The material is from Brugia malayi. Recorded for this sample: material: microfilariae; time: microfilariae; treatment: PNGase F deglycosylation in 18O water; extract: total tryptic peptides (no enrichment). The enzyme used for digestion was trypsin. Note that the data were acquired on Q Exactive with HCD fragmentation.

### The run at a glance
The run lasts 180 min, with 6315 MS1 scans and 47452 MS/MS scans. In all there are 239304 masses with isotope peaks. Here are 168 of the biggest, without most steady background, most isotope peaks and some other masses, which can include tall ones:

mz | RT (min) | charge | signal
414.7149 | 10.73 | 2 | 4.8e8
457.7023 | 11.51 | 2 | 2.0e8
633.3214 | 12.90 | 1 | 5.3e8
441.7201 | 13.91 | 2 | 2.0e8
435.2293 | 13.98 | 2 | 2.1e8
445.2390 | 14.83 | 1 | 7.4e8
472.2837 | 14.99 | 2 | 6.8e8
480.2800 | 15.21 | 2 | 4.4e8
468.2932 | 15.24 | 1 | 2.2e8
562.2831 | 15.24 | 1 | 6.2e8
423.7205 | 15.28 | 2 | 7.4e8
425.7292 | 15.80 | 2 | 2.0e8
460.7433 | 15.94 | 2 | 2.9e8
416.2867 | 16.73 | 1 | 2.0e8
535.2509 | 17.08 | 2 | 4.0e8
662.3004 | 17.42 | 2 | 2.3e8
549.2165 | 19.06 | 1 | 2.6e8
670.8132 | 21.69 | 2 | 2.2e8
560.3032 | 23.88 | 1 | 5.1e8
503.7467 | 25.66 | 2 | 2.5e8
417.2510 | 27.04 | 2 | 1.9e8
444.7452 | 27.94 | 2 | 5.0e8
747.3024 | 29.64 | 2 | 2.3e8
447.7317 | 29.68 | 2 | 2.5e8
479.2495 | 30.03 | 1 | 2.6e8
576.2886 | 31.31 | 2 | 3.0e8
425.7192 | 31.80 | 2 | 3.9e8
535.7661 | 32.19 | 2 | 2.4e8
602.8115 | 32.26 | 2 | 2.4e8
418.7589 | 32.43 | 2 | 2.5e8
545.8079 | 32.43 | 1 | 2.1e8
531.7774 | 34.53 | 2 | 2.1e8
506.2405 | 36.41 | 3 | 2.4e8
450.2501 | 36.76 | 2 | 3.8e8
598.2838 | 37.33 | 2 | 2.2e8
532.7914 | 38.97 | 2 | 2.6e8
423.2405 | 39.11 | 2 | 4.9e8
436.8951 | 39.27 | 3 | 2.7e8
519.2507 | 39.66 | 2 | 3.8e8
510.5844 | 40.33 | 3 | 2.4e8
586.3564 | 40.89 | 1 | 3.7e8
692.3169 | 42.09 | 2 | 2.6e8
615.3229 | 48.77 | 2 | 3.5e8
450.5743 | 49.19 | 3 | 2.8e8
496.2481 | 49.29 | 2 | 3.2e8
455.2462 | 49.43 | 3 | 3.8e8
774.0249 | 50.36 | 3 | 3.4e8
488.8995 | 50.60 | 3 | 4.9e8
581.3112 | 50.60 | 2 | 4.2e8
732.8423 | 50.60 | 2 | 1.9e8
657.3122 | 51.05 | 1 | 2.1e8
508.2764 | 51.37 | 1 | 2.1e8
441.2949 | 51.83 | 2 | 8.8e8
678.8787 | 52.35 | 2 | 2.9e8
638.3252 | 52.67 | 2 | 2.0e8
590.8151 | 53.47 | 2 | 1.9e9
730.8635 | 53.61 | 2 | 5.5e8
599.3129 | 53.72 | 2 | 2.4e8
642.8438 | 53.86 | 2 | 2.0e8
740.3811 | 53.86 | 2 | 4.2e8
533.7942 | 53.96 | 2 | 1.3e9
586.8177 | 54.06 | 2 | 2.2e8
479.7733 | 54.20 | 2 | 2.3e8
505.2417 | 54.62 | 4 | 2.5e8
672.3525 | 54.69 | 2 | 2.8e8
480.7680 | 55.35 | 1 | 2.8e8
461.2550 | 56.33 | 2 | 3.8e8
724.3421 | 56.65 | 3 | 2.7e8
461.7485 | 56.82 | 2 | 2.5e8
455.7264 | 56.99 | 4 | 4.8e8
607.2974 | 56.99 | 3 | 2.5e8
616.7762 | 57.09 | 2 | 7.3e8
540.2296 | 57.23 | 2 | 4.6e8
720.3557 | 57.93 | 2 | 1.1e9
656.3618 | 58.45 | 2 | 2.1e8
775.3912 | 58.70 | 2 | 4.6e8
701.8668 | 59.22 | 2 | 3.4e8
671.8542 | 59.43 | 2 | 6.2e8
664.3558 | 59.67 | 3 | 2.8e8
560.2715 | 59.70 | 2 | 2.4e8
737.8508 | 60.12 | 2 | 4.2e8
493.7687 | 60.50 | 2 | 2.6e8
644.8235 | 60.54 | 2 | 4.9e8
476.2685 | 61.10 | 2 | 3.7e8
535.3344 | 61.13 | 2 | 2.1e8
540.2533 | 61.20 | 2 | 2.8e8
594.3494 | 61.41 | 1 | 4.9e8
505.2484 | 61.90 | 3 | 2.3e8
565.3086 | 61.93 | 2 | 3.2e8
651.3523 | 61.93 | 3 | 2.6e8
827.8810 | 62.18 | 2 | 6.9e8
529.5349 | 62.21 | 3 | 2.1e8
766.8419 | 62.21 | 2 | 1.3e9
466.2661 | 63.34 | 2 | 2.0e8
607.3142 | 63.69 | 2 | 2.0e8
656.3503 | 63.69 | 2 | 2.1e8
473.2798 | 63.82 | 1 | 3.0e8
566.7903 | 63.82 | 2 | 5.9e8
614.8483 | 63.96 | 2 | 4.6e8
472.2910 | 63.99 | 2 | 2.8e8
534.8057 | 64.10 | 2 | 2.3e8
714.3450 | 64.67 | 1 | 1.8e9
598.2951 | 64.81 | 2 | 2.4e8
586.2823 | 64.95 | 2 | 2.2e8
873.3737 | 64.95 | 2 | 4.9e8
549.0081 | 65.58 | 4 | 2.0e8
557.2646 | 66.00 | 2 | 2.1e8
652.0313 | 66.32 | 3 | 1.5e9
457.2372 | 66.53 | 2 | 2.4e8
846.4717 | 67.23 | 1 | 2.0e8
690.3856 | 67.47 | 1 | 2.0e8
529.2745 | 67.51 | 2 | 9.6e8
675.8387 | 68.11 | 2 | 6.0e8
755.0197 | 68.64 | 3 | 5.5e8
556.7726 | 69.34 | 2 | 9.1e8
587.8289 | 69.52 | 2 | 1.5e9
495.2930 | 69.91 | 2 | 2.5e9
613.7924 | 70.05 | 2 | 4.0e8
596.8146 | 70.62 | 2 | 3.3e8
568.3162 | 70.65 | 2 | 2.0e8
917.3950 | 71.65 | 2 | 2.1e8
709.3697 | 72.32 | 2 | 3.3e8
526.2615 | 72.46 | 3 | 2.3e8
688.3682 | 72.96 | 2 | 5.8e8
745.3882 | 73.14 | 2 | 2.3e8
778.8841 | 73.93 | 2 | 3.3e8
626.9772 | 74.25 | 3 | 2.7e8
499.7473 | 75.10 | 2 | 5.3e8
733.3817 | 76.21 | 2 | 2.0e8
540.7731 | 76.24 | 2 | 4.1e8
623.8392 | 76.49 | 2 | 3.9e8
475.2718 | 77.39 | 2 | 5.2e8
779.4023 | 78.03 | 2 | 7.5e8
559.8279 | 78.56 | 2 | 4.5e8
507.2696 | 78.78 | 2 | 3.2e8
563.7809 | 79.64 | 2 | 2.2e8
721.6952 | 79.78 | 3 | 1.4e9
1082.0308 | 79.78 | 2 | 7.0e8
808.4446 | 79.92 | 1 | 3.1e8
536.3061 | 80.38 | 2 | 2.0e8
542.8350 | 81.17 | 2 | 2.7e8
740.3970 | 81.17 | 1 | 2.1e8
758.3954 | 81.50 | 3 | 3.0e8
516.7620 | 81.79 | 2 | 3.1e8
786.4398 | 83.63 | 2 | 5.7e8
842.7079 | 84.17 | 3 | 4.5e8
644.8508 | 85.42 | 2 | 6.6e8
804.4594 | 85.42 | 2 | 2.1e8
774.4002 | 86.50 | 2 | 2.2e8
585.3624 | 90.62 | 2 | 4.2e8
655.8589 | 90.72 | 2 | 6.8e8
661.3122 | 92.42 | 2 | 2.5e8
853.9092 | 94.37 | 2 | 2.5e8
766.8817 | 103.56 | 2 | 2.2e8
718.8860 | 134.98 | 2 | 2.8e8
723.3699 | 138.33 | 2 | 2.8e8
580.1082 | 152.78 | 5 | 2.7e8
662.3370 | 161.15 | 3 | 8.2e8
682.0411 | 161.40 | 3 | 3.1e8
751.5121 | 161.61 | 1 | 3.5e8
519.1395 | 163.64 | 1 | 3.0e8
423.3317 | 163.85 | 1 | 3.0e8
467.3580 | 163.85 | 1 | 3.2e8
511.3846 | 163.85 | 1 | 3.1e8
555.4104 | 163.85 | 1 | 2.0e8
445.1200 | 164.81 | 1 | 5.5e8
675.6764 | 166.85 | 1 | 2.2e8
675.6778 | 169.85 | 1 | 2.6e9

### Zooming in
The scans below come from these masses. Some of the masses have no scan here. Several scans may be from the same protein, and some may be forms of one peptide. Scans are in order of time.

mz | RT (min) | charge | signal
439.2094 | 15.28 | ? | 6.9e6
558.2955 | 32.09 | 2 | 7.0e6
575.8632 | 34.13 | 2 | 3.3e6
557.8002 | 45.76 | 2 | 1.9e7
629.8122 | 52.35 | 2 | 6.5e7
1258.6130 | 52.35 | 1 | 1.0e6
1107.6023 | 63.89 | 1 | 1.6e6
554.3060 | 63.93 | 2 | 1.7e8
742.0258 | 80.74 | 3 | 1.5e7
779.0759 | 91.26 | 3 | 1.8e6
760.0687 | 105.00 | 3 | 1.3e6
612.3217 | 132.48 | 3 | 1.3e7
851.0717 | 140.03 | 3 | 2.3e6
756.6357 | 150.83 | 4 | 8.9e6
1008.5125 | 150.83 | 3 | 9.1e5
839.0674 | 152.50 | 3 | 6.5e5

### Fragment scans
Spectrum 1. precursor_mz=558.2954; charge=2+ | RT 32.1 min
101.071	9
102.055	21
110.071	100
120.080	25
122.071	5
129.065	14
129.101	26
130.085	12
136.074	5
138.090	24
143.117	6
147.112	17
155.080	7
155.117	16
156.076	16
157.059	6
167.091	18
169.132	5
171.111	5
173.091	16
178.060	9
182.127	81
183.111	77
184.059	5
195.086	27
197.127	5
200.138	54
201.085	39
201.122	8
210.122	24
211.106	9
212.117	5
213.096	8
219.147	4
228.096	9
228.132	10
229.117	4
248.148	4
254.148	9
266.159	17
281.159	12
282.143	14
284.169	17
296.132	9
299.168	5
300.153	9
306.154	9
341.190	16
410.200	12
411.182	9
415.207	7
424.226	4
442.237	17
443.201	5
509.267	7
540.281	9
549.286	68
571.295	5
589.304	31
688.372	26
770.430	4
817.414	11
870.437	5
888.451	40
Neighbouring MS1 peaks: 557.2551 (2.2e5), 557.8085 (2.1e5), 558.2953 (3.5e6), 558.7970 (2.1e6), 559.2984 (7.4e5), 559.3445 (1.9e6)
First choice: QVAEVFTGHK
Confidence in the match: 0.99
Peak labels:
147.11 y_1
284.17 y_2
341.19 y_3
442.24 y_4
589.30 y_5
688.37 y_6
817.41 y_7
888.45 y_8
228.13 b_2
299.17 b_3
129.10 y_1-H2O
130.09 y_1-NH3
266.16 y_2-H2O
424.23 y_4-H2O
571.30 y_5-H2O
870.44 y_8-H2O
210.12 b_2-H2O
211.11 b_2-NH3
281.16 b_3-H2O
282.14 b_3-NH3
410.20 b_4-H2O
411.18 b_4-NH3
509.27 b_5-H2O
101.07 a_1
200.14 a_2
549.29 prec-H2O++
143.12 VA-CO internal
167.09 GH-CO internal
171.11 VA internal
173.09 AE-CO internal
195.09 GH internal
201.09 AE internal
201.12 EV-CO internal
229.12 EV internal
296.13 TGH internal
300.15 VAE internal
443.20 FTGH internal
102.06 immonium E
110.07 immonium H
120.08 immonium F

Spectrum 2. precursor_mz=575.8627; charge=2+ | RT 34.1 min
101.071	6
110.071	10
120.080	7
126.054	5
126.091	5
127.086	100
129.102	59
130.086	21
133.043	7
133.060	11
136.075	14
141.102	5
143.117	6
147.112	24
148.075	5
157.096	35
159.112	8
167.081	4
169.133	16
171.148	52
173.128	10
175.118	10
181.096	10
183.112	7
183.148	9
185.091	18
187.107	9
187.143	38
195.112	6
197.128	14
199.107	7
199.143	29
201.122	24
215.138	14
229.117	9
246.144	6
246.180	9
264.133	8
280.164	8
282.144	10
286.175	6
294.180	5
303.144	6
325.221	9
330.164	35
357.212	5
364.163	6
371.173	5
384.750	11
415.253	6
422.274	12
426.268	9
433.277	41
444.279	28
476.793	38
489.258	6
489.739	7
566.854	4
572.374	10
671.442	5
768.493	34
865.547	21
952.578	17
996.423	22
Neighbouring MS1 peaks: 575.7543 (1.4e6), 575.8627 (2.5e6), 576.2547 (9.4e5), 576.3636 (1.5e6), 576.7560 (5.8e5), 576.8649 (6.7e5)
First choice: VVSPPVKPTVK
Confidence in the match: 0.99
Peak labels:
147.11 y_1
246.18 y_2
444.28 y_4
572.37 y_5
671.44 y_6
768.49 y_7
384.75 y_7++
865.55 y_8
433.28 y_8++
952.58 y_9
476.79 y_9++
199.14 b_2
286.18 b_3
129.10 y_1-H2O
130.09 y_1-NH3
426.27 y_4-H2O
171.15 a_2
566.85 prec-H2O++
264.13 SPP-H2O internal
282.14 SPP internal
294.18 PPV internal
325.22 PVK internal
422.27 PPVK internal

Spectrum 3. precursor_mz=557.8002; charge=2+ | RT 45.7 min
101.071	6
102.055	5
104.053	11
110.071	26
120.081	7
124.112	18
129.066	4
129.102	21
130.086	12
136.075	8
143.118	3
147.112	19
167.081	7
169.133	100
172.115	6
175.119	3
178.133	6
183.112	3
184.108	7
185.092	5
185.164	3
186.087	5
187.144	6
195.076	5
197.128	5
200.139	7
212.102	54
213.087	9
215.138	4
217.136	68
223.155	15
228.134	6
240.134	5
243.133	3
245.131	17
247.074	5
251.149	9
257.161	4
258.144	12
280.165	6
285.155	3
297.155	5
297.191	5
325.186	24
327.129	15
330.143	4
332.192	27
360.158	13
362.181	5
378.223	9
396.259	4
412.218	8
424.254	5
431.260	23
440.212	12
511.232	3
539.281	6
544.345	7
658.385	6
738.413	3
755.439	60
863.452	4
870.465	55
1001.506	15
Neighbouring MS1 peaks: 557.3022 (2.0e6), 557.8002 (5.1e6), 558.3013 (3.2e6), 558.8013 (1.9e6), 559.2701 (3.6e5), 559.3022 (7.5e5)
First choice: IMDPNIVGQK
Confidence in the match: 0.99
Peak labels:
147.11 y_1
332.19 y_3
431.26 y_4
544.35 y_5
658.39 y_6
755.44 y_7
378.22 y_7++
870.47 y_8
1001.51 y_9
245.13 b_2
360.16 b_3
129.10 y_1-H2O
130.09 y_1-NH3
257.16 y_2-H2O
258.14 y_2-NH3
738.41 y_7-NH3
217.14 a_2
184.11 PN-CO internal
185.09 DP-CO internal
186.09 GQ internal
200.14 NI-CO internal
212.10 PN internal
213.09 DP internal
228.13 NI internal
247.07 MD internal
285.16 VGQ internal
325.19 PNI internal
327.13 DPN internal
424.25 PNIV internal
440.21 DPNI internal
101.07 immonium Q
104.05 immonium M

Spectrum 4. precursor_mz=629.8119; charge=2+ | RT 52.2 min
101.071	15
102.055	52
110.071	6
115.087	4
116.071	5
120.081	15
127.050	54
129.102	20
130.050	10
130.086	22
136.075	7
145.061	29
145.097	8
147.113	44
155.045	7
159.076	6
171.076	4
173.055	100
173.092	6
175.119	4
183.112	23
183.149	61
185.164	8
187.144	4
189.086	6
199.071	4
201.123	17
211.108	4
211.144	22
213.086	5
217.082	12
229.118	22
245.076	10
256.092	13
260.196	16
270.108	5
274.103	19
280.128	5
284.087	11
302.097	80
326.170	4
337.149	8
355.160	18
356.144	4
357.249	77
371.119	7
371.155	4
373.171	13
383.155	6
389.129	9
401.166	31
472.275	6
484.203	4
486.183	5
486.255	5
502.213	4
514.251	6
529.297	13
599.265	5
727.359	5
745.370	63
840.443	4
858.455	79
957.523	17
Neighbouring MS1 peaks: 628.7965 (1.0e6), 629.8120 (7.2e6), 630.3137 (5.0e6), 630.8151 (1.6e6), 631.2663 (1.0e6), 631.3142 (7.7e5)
First choice: GDEVIDTGDPIK
Confidence in the match: 0.99
Peak labels:
147.11 y_1
260.20 y_2
357.25 y_3
472.28 y_4
529.30 y_5
745.37 y_7
858.46 y_8
957.52 y_9
173.06 b_2
302.10 b_3
401.17 b_4
514.25 b_5
129.10 y_1-H2O
130.09 y_1-NH3
727.36 y_7-H2O
840.44 y_8-H2O
155.05 b_2-H2O
284.09 b_3-H2O
383.16 b_4-H2O
145.06 a_2
274.10 a_3
373.17 a_4
486.26 a_5
159.08 TG internal
183.15 PI-CO internal
189.09 DT-CO internal
199.07 DT-H2O internal
201.12 EV-CO internal
211.11 EV-H2O internal
211.14 PI internal
213.09 DP internal
217.08 DT internal
229.12 EV internal
245.08 DE internal
270.11 GDP internal
326.17 DPI internal
371.16 TGDP internal
389.13 DTGD internal
102.06 immonium E

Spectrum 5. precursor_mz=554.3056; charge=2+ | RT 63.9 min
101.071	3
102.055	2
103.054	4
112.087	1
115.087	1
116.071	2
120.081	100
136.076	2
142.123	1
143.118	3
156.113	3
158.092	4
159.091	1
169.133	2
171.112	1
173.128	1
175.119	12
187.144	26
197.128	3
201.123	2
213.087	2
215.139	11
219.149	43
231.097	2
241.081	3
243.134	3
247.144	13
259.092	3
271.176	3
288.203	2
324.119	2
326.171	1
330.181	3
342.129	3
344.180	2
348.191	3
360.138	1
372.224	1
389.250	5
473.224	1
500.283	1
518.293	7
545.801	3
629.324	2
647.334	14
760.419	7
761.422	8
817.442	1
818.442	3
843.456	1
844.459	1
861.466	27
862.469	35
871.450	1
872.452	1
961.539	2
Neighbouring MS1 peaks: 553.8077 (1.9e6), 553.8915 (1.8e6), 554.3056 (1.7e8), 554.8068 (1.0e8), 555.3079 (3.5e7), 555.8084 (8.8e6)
First choice: FVTLEETIR
Confidence in the match: 0.99
Peak labels:
175.12 y_1
288.20 y_2
389.25 y_3
518.29 y_4
647.33 y_5
760.42 y_6
861.47 y_7
247.14 b_2
348.19 b_3
158.09 y_1-NH3
271.18 y_2-NH3
372.22 y_3-NH3
500.28 y_4-H2O
629.32 y_5-H2O
843.46 y_7-H2O
330.18 b_3-H2O
219.15 a_2
173.13 VT-CO internal
187.14 TL-CO internal
197.13 TL-H2O internal
201.12 VT internal
213.09 ET-H2O internal
215.14 TL internal
231.10 ET internal
241.08 EE-H2O internal
243.13 LE internal
259.09 EE internal
326.17 TLE-H2O internal
342.13 EET-H2O internal
344.18 TLE internal
360.14 EET internal
473.22 TLEE internal
102.06 immonium E
112.09 immonium R-NH3
120.08 immonium F

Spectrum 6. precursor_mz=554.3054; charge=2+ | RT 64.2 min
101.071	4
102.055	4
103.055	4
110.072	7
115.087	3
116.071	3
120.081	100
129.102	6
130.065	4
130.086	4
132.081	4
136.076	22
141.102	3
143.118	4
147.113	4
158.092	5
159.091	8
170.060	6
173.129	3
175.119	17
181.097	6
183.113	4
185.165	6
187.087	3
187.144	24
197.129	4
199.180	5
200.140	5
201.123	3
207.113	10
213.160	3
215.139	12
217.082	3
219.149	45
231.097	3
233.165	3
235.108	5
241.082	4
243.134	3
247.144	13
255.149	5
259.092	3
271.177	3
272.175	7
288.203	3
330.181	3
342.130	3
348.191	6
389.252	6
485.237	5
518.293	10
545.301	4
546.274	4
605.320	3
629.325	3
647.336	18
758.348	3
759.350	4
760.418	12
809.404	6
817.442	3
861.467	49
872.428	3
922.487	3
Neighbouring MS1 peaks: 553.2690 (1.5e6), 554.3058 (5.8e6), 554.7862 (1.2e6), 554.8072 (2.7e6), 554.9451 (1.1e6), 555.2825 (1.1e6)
Same precursor as scan 5 and at about the same time. The peaks in common include that scan's b_3, y_1, y_2, y_3, y_4, y_5, y_6 and y_7.
First choice: FVTLEETIR
Confidence in the match: 0.99
Peak labels:
175.12 y_1
288.20 y_2
389.25 y_3
518.29 y_4
647.34 y_5
760.42 y_6
861.47 y_7
247.14 b_2
348.19 b_3
158.09 y_1-NH3
271.18 y_2-NH3
629.33 y_5-H2O
330.18 b_3-H2O
219.15 a_2
545.30 prec-H2O++
173.13 VT-CO internal
183.11 VT-H2O internal
187.14 TL-CO internal
197.13 TL-H2O internal
201.12 VT internal
215.14 TL internal
231.10 ET internal
241.08 EE-H2O internal
243.13 LE internal
259.09 EE internal
102.06 immonium E
120.08 immonium F

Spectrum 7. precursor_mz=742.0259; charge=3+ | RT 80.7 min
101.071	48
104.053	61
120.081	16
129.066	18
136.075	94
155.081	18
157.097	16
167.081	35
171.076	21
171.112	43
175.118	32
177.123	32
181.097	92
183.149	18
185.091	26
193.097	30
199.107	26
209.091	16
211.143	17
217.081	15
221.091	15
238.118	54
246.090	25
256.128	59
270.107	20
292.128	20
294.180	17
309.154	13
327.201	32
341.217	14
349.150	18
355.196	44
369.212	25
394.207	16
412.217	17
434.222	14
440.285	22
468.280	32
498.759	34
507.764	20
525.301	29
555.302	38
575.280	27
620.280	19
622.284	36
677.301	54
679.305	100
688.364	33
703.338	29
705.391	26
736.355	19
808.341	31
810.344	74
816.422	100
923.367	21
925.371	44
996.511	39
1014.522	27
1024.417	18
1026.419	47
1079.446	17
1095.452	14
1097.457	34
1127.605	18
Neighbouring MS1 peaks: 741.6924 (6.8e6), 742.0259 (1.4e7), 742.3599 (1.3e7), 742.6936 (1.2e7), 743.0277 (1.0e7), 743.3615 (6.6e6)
First choice: IPSAVGYQPTLATDMGGMQER via the M+2 peak
Confidence in the match: 0.98
Peak labels:
175.12 y_1
620.28 y_5
677.30 y_6
808.34 y_7
923.37 y_8
1024.42 y_9
1095.45 y_10
211.14 b_2
369.21 b_4
468.28 b_5
525.30 b_6
688.36 b_7
816.42 b_8
1014.52 b_10
1127.61 b_11
996.51 b_10-H2O
183.15 a_2
341.22 a_4
440.29 a_5
238.12 PSA-H2O internal
246.09 MGG internal
256.13 PSA internal
349.15 GYQ internal
355.20 PSAV internal
412.22 PSAVG internal
575.28 PSAVGY internal
101.07 immonium Q
104.05 immonium M
136.08 immonium Y

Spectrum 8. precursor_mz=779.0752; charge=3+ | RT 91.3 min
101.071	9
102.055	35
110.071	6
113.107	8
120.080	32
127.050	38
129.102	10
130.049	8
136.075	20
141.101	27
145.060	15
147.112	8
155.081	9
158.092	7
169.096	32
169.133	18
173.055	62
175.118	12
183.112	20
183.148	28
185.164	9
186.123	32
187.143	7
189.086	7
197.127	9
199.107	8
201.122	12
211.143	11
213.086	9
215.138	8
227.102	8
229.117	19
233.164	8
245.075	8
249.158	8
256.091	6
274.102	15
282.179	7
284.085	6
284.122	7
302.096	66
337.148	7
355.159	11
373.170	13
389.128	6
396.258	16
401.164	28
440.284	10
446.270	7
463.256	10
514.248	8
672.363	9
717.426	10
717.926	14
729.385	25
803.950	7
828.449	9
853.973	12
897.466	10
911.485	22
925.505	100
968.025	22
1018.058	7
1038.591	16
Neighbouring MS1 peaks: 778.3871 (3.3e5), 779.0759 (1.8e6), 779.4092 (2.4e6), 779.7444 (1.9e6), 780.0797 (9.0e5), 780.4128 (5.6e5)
Compared with scan 4, the neutral mass is about 1076.59 Da heavier. Shared peaks include scan 4's b_2, b_3, b_4 and b_5.
First choice: GDEVIDTGDPIK(+57.02)IPVGPETLGR
Confidence in the match: 0.70
Peak labels:
175.12 y_1
446.27 y_4
672.36 y_6
729.39 y_7
828.45 y_8
925.51 y_9
463.26 y_9++
1038.59 y_10
717.43 y_13++
853.97 y_16++
911.49 y_17++
968.03 y_18++
173.06 b_2
302.10 b_3
401.16 b_4
514.25 b_5
158.09 y_1-NH3
284.09 b_3-H2O
145.06 a_2
274.10 a_3
373.17 a_4
155.08 GP internal
169.13 PV-CO internal
183.15 PI-CO internal
187.14 TL-CO internal
197.13 PV internal
199.11 PE-CO internal
201.12 EV-CO internal
211.14 PI internal
213.09 DP internal
215.14 TL internal
227.10 PE internal
229.12 EV internal
245.08 DE internal
284.12 GPE internal
389.13 DTGD internal
396.26 PIK(+57.02) internal
102.06 immonium E
717.93 y_13++ M+1

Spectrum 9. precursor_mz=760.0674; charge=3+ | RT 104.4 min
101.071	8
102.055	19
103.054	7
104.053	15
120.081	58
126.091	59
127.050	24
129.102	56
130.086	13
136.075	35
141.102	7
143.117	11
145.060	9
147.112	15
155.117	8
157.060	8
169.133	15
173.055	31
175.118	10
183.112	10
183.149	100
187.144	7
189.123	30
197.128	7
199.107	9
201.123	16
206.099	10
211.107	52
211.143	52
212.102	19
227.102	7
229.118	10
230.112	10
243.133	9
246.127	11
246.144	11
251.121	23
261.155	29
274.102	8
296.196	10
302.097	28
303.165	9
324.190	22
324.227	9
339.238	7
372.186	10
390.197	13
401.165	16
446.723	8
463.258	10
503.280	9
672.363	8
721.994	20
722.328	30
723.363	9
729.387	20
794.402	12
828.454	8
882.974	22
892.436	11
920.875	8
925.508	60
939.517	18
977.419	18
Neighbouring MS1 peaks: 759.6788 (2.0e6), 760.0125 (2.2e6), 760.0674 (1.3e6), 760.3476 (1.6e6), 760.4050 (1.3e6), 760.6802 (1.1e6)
Relative to scan 4, this peptide measures about 1019.57 Da heavier. Recurring here: that scan's b_2, b_3 and b_4.
First choice: GDEVIDTGDPIKIPVGPETLGR
Confidence in the match: 0.90
Peak labels:
175.12 y_1
672.36 y_6
729.39 y_7
828.45 y_8
925.51 y_9
463.26 y_9++
882.97 y_17++
939.52 y_18++
173.06 b_2
302.10 b_3
401.17 b_4
145.06 a_2
274.10 a_3
339.24 PIK internal
102.06 immonium E

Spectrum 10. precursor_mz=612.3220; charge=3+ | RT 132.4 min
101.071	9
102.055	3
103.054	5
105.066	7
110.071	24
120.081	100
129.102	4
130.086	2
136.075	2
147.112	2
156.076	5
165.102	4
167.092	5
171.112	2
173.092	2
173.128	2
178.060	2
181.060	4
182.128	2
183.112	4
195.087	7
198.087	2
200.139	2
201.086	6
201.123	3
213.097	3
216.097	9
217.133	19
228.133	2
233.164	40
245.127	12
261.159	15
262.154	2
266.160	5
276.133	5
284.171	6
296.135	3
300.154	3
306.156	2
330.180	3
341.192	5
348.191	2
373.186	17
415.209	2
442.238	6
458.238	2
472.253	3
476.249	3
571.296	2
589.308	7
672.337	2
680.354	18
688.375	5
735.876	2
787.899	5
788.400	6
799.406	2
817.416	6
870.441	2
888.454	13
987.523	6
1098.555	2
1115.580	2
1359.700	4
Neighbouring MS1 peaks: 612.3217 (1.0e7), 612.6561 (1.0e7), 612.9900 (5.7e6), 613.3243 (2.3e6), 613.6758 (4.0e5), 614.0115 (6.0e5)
Compared with scan 1, the neutral mass is about 719.37 Da heavier. The peaks in common include scan 1's y_1, y_2, y_3, y_4, y_5, y_6, y_7 and y_8.
First choice: FLSQPFQVAEVFTGHK
Confidence in the match: 0.99
Peak labels:
147.11 y_1
284.17 y_2
341.19 y_3
442.24 y_4
589.31 y_5
688.38 y_6
817.42 y_7
888.45 y_8
987.52 y_9
1115.58 y_10
1359.70 y_12
680.35 y_12++
787.90 y_14++
261.16 b_2
348.19 b_3
476.25 b_4
129.10 y_1-H2O
130.09 y_1-NH3
266.16 y_2-H2O
571.30 y_5-H2O
799.41 y_7-H2O
870.44 y_8-H2O
1098.56 y_10-NH3
735.88 y_13-NH3++
330.18 b_3-H2O
458.24 b_4-H2O
233.16 a_2
167.09 GH-CO internal
171.11 VA internal
173.09 AE-CO internal
173.13 LS-CO internal
183.11 LS-H2O internal
195.09 GH internal
198.09 SQ-H2O internal
200.14 QV-CO internal
201.09 AE internal
201.12 LS internal
216.10 SQ internal
217.13 PF-CO internal
228.13 QV internal
245.13 PF internal
276.13 FQ internal
296.14 TGH internal
300.15 VAE internal
373.19 QPF internal
472.25 PFQV internal
672.34 PFQVAE internal
101.07 immonium Q
102.06 immonium E
110.07 immonium H
120.08 immonium F
788.40 y_14++ M+1

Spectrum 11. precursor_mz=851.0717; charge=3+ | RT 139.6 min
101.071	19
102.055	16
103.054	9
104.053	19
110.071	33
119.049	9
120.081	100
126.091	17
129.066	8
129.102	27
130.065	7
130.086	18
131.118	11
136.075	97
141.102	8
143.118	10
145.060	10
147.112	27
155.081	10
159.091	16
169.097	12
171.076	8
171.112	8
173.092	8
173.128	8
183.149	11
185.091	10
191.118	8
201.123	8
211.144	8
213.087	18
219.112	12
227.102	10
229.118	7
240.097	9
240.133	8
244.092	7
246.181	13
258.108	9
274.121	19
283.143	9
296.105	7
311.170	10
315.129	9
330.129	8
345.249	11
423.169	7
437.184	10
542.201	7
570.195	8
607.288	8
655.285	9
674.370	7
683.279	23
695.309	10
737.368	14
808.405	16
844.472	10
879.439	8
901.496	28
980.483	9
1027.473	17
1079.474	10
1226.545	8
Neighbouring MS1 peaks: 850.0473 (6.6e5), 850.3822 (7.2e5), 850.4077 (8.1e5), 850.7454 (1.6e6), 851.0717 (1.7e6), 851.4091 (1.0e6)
First choice: GEMDHLPEVAFYMQGGIDDVVVK via the M+2 peak
Confidence in the match: 0.70
Next best: GEMDHLPEVAFYMQ(+0.98)GGIDDVVVK via the M+1 peak (0.25)
Either deamidation, or the instrument picked a heavier isotope.
Peak labels (best match):
147.11 y_1
246.18 y_2
345.25 y_3
173.13 y_3++
674.37 y_6
844.47 y_8
901.50 y_9
570.20 b_5
683.28 b_6
1079.47 b_10
1226.55 b_11
695.31 b_12++
129.10 y_1-H2O
130.09 y_1-NH3
542.20 a_5
655.29 a_6
143.12 VA-CO internal
171.11 VA internal
183.15 LP-CO internal
191.12 AF-CO internal
201.12 EV-CO internal
211.14 LP internal
219.11 AF internal
227.10 PE internal
229.12 EV internal
330.13 DDV internal
423.17 YMQ internal
101.07 immonium Q
102.06 immonium E
104.05 immonium M
110.07 immonium H
120.08 immonium F
136.08 immonium Y

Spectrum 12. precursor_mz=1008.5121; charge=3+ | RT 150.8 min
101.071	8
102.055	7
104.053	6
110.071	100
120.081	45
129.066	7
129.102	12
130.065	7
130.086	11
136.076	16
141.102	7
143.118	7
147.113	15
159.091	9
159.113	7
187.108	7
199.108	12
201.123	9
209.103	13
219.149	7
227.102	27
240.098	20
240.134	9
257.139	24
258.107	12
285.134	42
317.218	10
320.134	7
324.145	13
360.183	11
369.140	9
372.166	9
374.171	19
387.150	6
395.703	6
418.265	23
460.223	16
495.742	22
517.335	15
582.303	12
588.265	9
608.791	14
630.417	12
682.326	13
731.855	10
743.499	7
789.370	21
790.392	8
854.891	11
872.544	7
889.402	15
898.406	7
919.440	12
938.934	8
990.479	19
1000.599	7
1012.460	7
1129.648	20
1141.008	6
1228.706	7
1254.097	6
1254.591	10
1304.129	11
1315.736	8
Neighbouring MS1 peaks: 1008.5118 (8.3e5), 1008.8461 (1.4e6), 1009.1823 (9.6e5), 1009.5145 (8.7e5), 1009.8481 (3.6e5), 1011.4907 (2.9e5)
First choice: HFSPIHAEAPEFVDMSVEQEILVTGIK
Confidence in the match: 0.99
Peak labels:
147.11 y_1
317.22 y_3
159.11 y_3++
418.27 y_4
517.34 y_5
630.42 y_6
743.50 y_7
872.54 y_8
1000.60 y_9
1129.65 y_10
1228.71 y_11
1315.74 y_12
285.13 b_2
372.17 b_3
582.30 b_5
360.18 b_6++
790.39 b_7
395.70 b_7++
919.44 b_8
460.22 b_8++
990.48 b_9
495.74 b_9++
608.79 b_11++
682.33 b_12++
731.86 b_13++
789.37 b_14++
854.89 b_15++
898.41 b_16++
1012.46 b_18++
1141.01 b_20++
1254.10 b_22++
129.10 y_1-H2O
130.09 y_1-NH3
201.12 y_4-NH3++
889.40 b_16-H2O++
938.93 b_17-H2O++
257.14 a_2
187.11 SV internal
199.11 PE-CO internal
209.10 HA internal
227.10 PE internal
240.10 EQ-H2O internal
258.11 EQ internal
369.14 EQE-H2O internal
374.17 PEF internal
387.15 EQE internal
588.27 PEFVD internal
101.07 immonium Q
102.06 immonium E
104.05 immonium M
110.07 immonium H
120.08 immonium F
1254.59 b_22++ M+1

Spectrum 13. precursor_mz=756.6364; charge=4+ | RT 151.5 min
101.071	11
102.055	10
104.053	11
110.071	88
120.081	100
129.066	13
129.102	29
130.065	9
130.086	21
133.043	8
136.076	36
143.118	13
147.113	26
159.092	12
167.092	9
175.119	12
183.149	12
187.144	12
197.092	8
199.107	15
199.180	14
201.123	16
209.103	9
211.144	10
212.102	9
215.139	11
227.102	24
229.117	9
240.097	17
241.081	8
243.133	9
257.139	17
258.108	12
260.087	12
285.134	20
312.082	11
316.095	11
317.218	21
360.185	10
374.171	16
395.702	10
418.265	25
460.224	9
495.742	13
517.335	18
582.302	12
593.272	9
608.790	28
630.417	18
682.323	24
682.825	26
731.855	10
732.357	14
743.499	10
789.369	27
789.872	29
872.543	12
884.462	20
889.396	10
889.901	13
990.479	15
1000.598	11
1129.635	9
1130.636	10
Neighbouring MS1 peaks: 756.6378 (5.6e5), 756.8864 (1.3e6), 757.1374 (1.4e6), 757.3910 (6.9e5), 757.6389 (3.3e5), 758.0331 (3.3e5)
Same neutral mass as scan 12, in a different charge state. Recurring here: scan 12's y_3, y_4, y_5, y_6, y_7, y_8, y_9 and y_10.
First choice: HFSPIHAEAPEFVDMSVEQEILVTGIK
Confidence in the match: 0.99
Peak labels:
147.11 y_1
317.22 y_3
418.27 y_4
517.34 y_5
630.42 y_6
743.50 y_7
872.54 y_8
1000.60 y_9
1129.64 y_10
285.13 b_2
582.30 b_5
360.19 b_6++
395.70 b_7++
460.22 b_8++
990.48 b_9
495.74 b_9++
608.79 b_11++
682.32 b_12++
731.86 b_13++
789.37 b_14++
129.10 y_1-H2O
130.09 y_1-NH3
201.12 y_4-NH3++
889.40 b_16-H2O++
257.14 a_2
183.15 PI-CO internal
199.11 PE-CO internal
209.10 HA internal
211.14 PI internal
215.14 EI-CO internal
227.10 PE internal
229.12 VE internal
240.10 EQ-H2O internal
243.13 EI internal
258.11 EQ internal
374.17 PEF internal
101.07 immonium Q
102.06 immonium E
104.05 immonium M
110.07 immonium H
120.08 immonium F
682.83 b_12++ M+1
732.36 b_13++ M+1
789.87 b_14++ M+1
889.90 b_16-H2O++ M+1
1130.64 y_10 M+1

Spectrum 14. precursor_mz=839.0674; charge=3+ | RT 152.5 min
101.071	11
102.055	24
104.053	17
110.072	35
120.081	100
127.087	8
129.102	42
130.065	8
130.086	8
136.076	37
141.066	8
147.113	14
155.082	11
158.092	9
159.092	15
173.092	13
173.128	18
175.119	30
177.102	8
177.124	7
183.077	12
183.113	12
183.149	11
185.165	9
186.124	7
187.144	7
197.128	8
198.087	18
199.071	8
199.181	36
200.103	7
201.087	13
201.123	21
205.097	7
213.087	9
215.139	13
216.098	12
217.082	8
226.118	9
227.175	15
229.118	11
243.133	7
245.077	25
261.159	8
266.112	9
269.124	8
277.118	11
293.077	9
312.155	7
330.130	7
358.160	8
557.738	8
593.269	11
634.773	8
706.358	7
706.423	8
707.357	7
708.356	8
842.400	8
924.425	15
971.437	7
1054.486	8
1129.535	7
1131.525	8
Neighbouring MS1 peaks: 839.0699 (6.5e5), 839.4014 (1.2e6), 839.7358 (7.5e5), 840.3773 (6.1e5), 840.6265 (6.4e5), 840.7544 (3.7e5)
First choice: ERDQLAEEVNSLETSYSELFR
Confidence in the match: 0.40
Peak labels:
175.12 y_1
1131.53 y_9
842.40 b_7
971.44 b_8
158.09 y_1-NH3
269.12 b_2-NH3
924.43 b_16-NH3++
102.06 a_1
330.13 AEE internal
358.16 EEV internal
101.07 immonium Q
120.08 immonium F
136.08 immonium Y

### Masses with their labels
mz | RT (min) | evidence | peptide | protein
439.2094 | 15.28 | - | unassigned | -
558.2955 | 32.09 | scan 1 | QVAEVFTGHK | bma-atp-2
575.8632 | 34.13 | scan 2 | VVSPPVKPTVK | bma-atp-2
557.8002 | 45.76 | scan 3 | IMDPNIVGQK | bma-atp-2
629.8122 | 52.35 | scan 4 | GDEVIDTGDPIK | bma-atp-2
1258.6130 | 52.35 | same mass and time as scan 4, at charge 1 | GDEVIDTGDPIK | bma-atp-2
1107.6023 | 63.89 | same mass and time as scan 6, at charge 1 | FVTLEETIR | bma-atp-2
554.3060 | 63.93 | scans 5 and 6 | FVTLEETIR | bma-atp-2
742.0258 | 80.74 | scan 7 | IPSAVGYQPTLATDMGGMQER via the M+2 peak | bma-atp-2
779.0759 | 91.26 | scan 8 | GDEVIDTGDPIK(+57.02)IPVGPETLGR (uncertain) | bma-atp-2, if the peptide is right
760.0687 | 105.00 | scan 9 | GDEVIDTGDPIKIPVGPETLGR | bma-atp-2
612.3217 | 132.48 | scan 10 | FLSQPFQVAEVFTGHK | bma-atp-2
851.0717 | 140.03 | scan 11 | GEMDHLPEVAFYMQGGIDDVVVK via the M+2 peak (uncertain) | bma-atp-2
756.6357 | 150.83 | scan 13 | HFSPIHAEAPEFVDMSVEQEILVTGIK | bma-atp-2
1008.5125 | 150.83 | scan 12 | HFSPIHAEAPEFVDMSVEQEILVTGIK | bma-atp-2
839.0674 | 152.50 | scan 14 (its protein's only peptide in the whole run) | ERDQLAEEVNSLETSYSELFR (only a guess) | TACC_C domain-containing protein (A0A4E9FPX0), if the peptide is right (rests on one peptide)

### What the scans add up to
- Scans 1, 2, 3, 4, 5, 6, 7, 9, 10, 11, 12 and 13: 10 peptides of ATP synthase subunit beta (bma-atp-2, A0A0H5SQ34). These scans cover residues 67-77, 142-163, 182-208, 345-365, 427-436, 483-498, 501-509 and 517-539 of its 548 residues. Scan 8 may belong here too.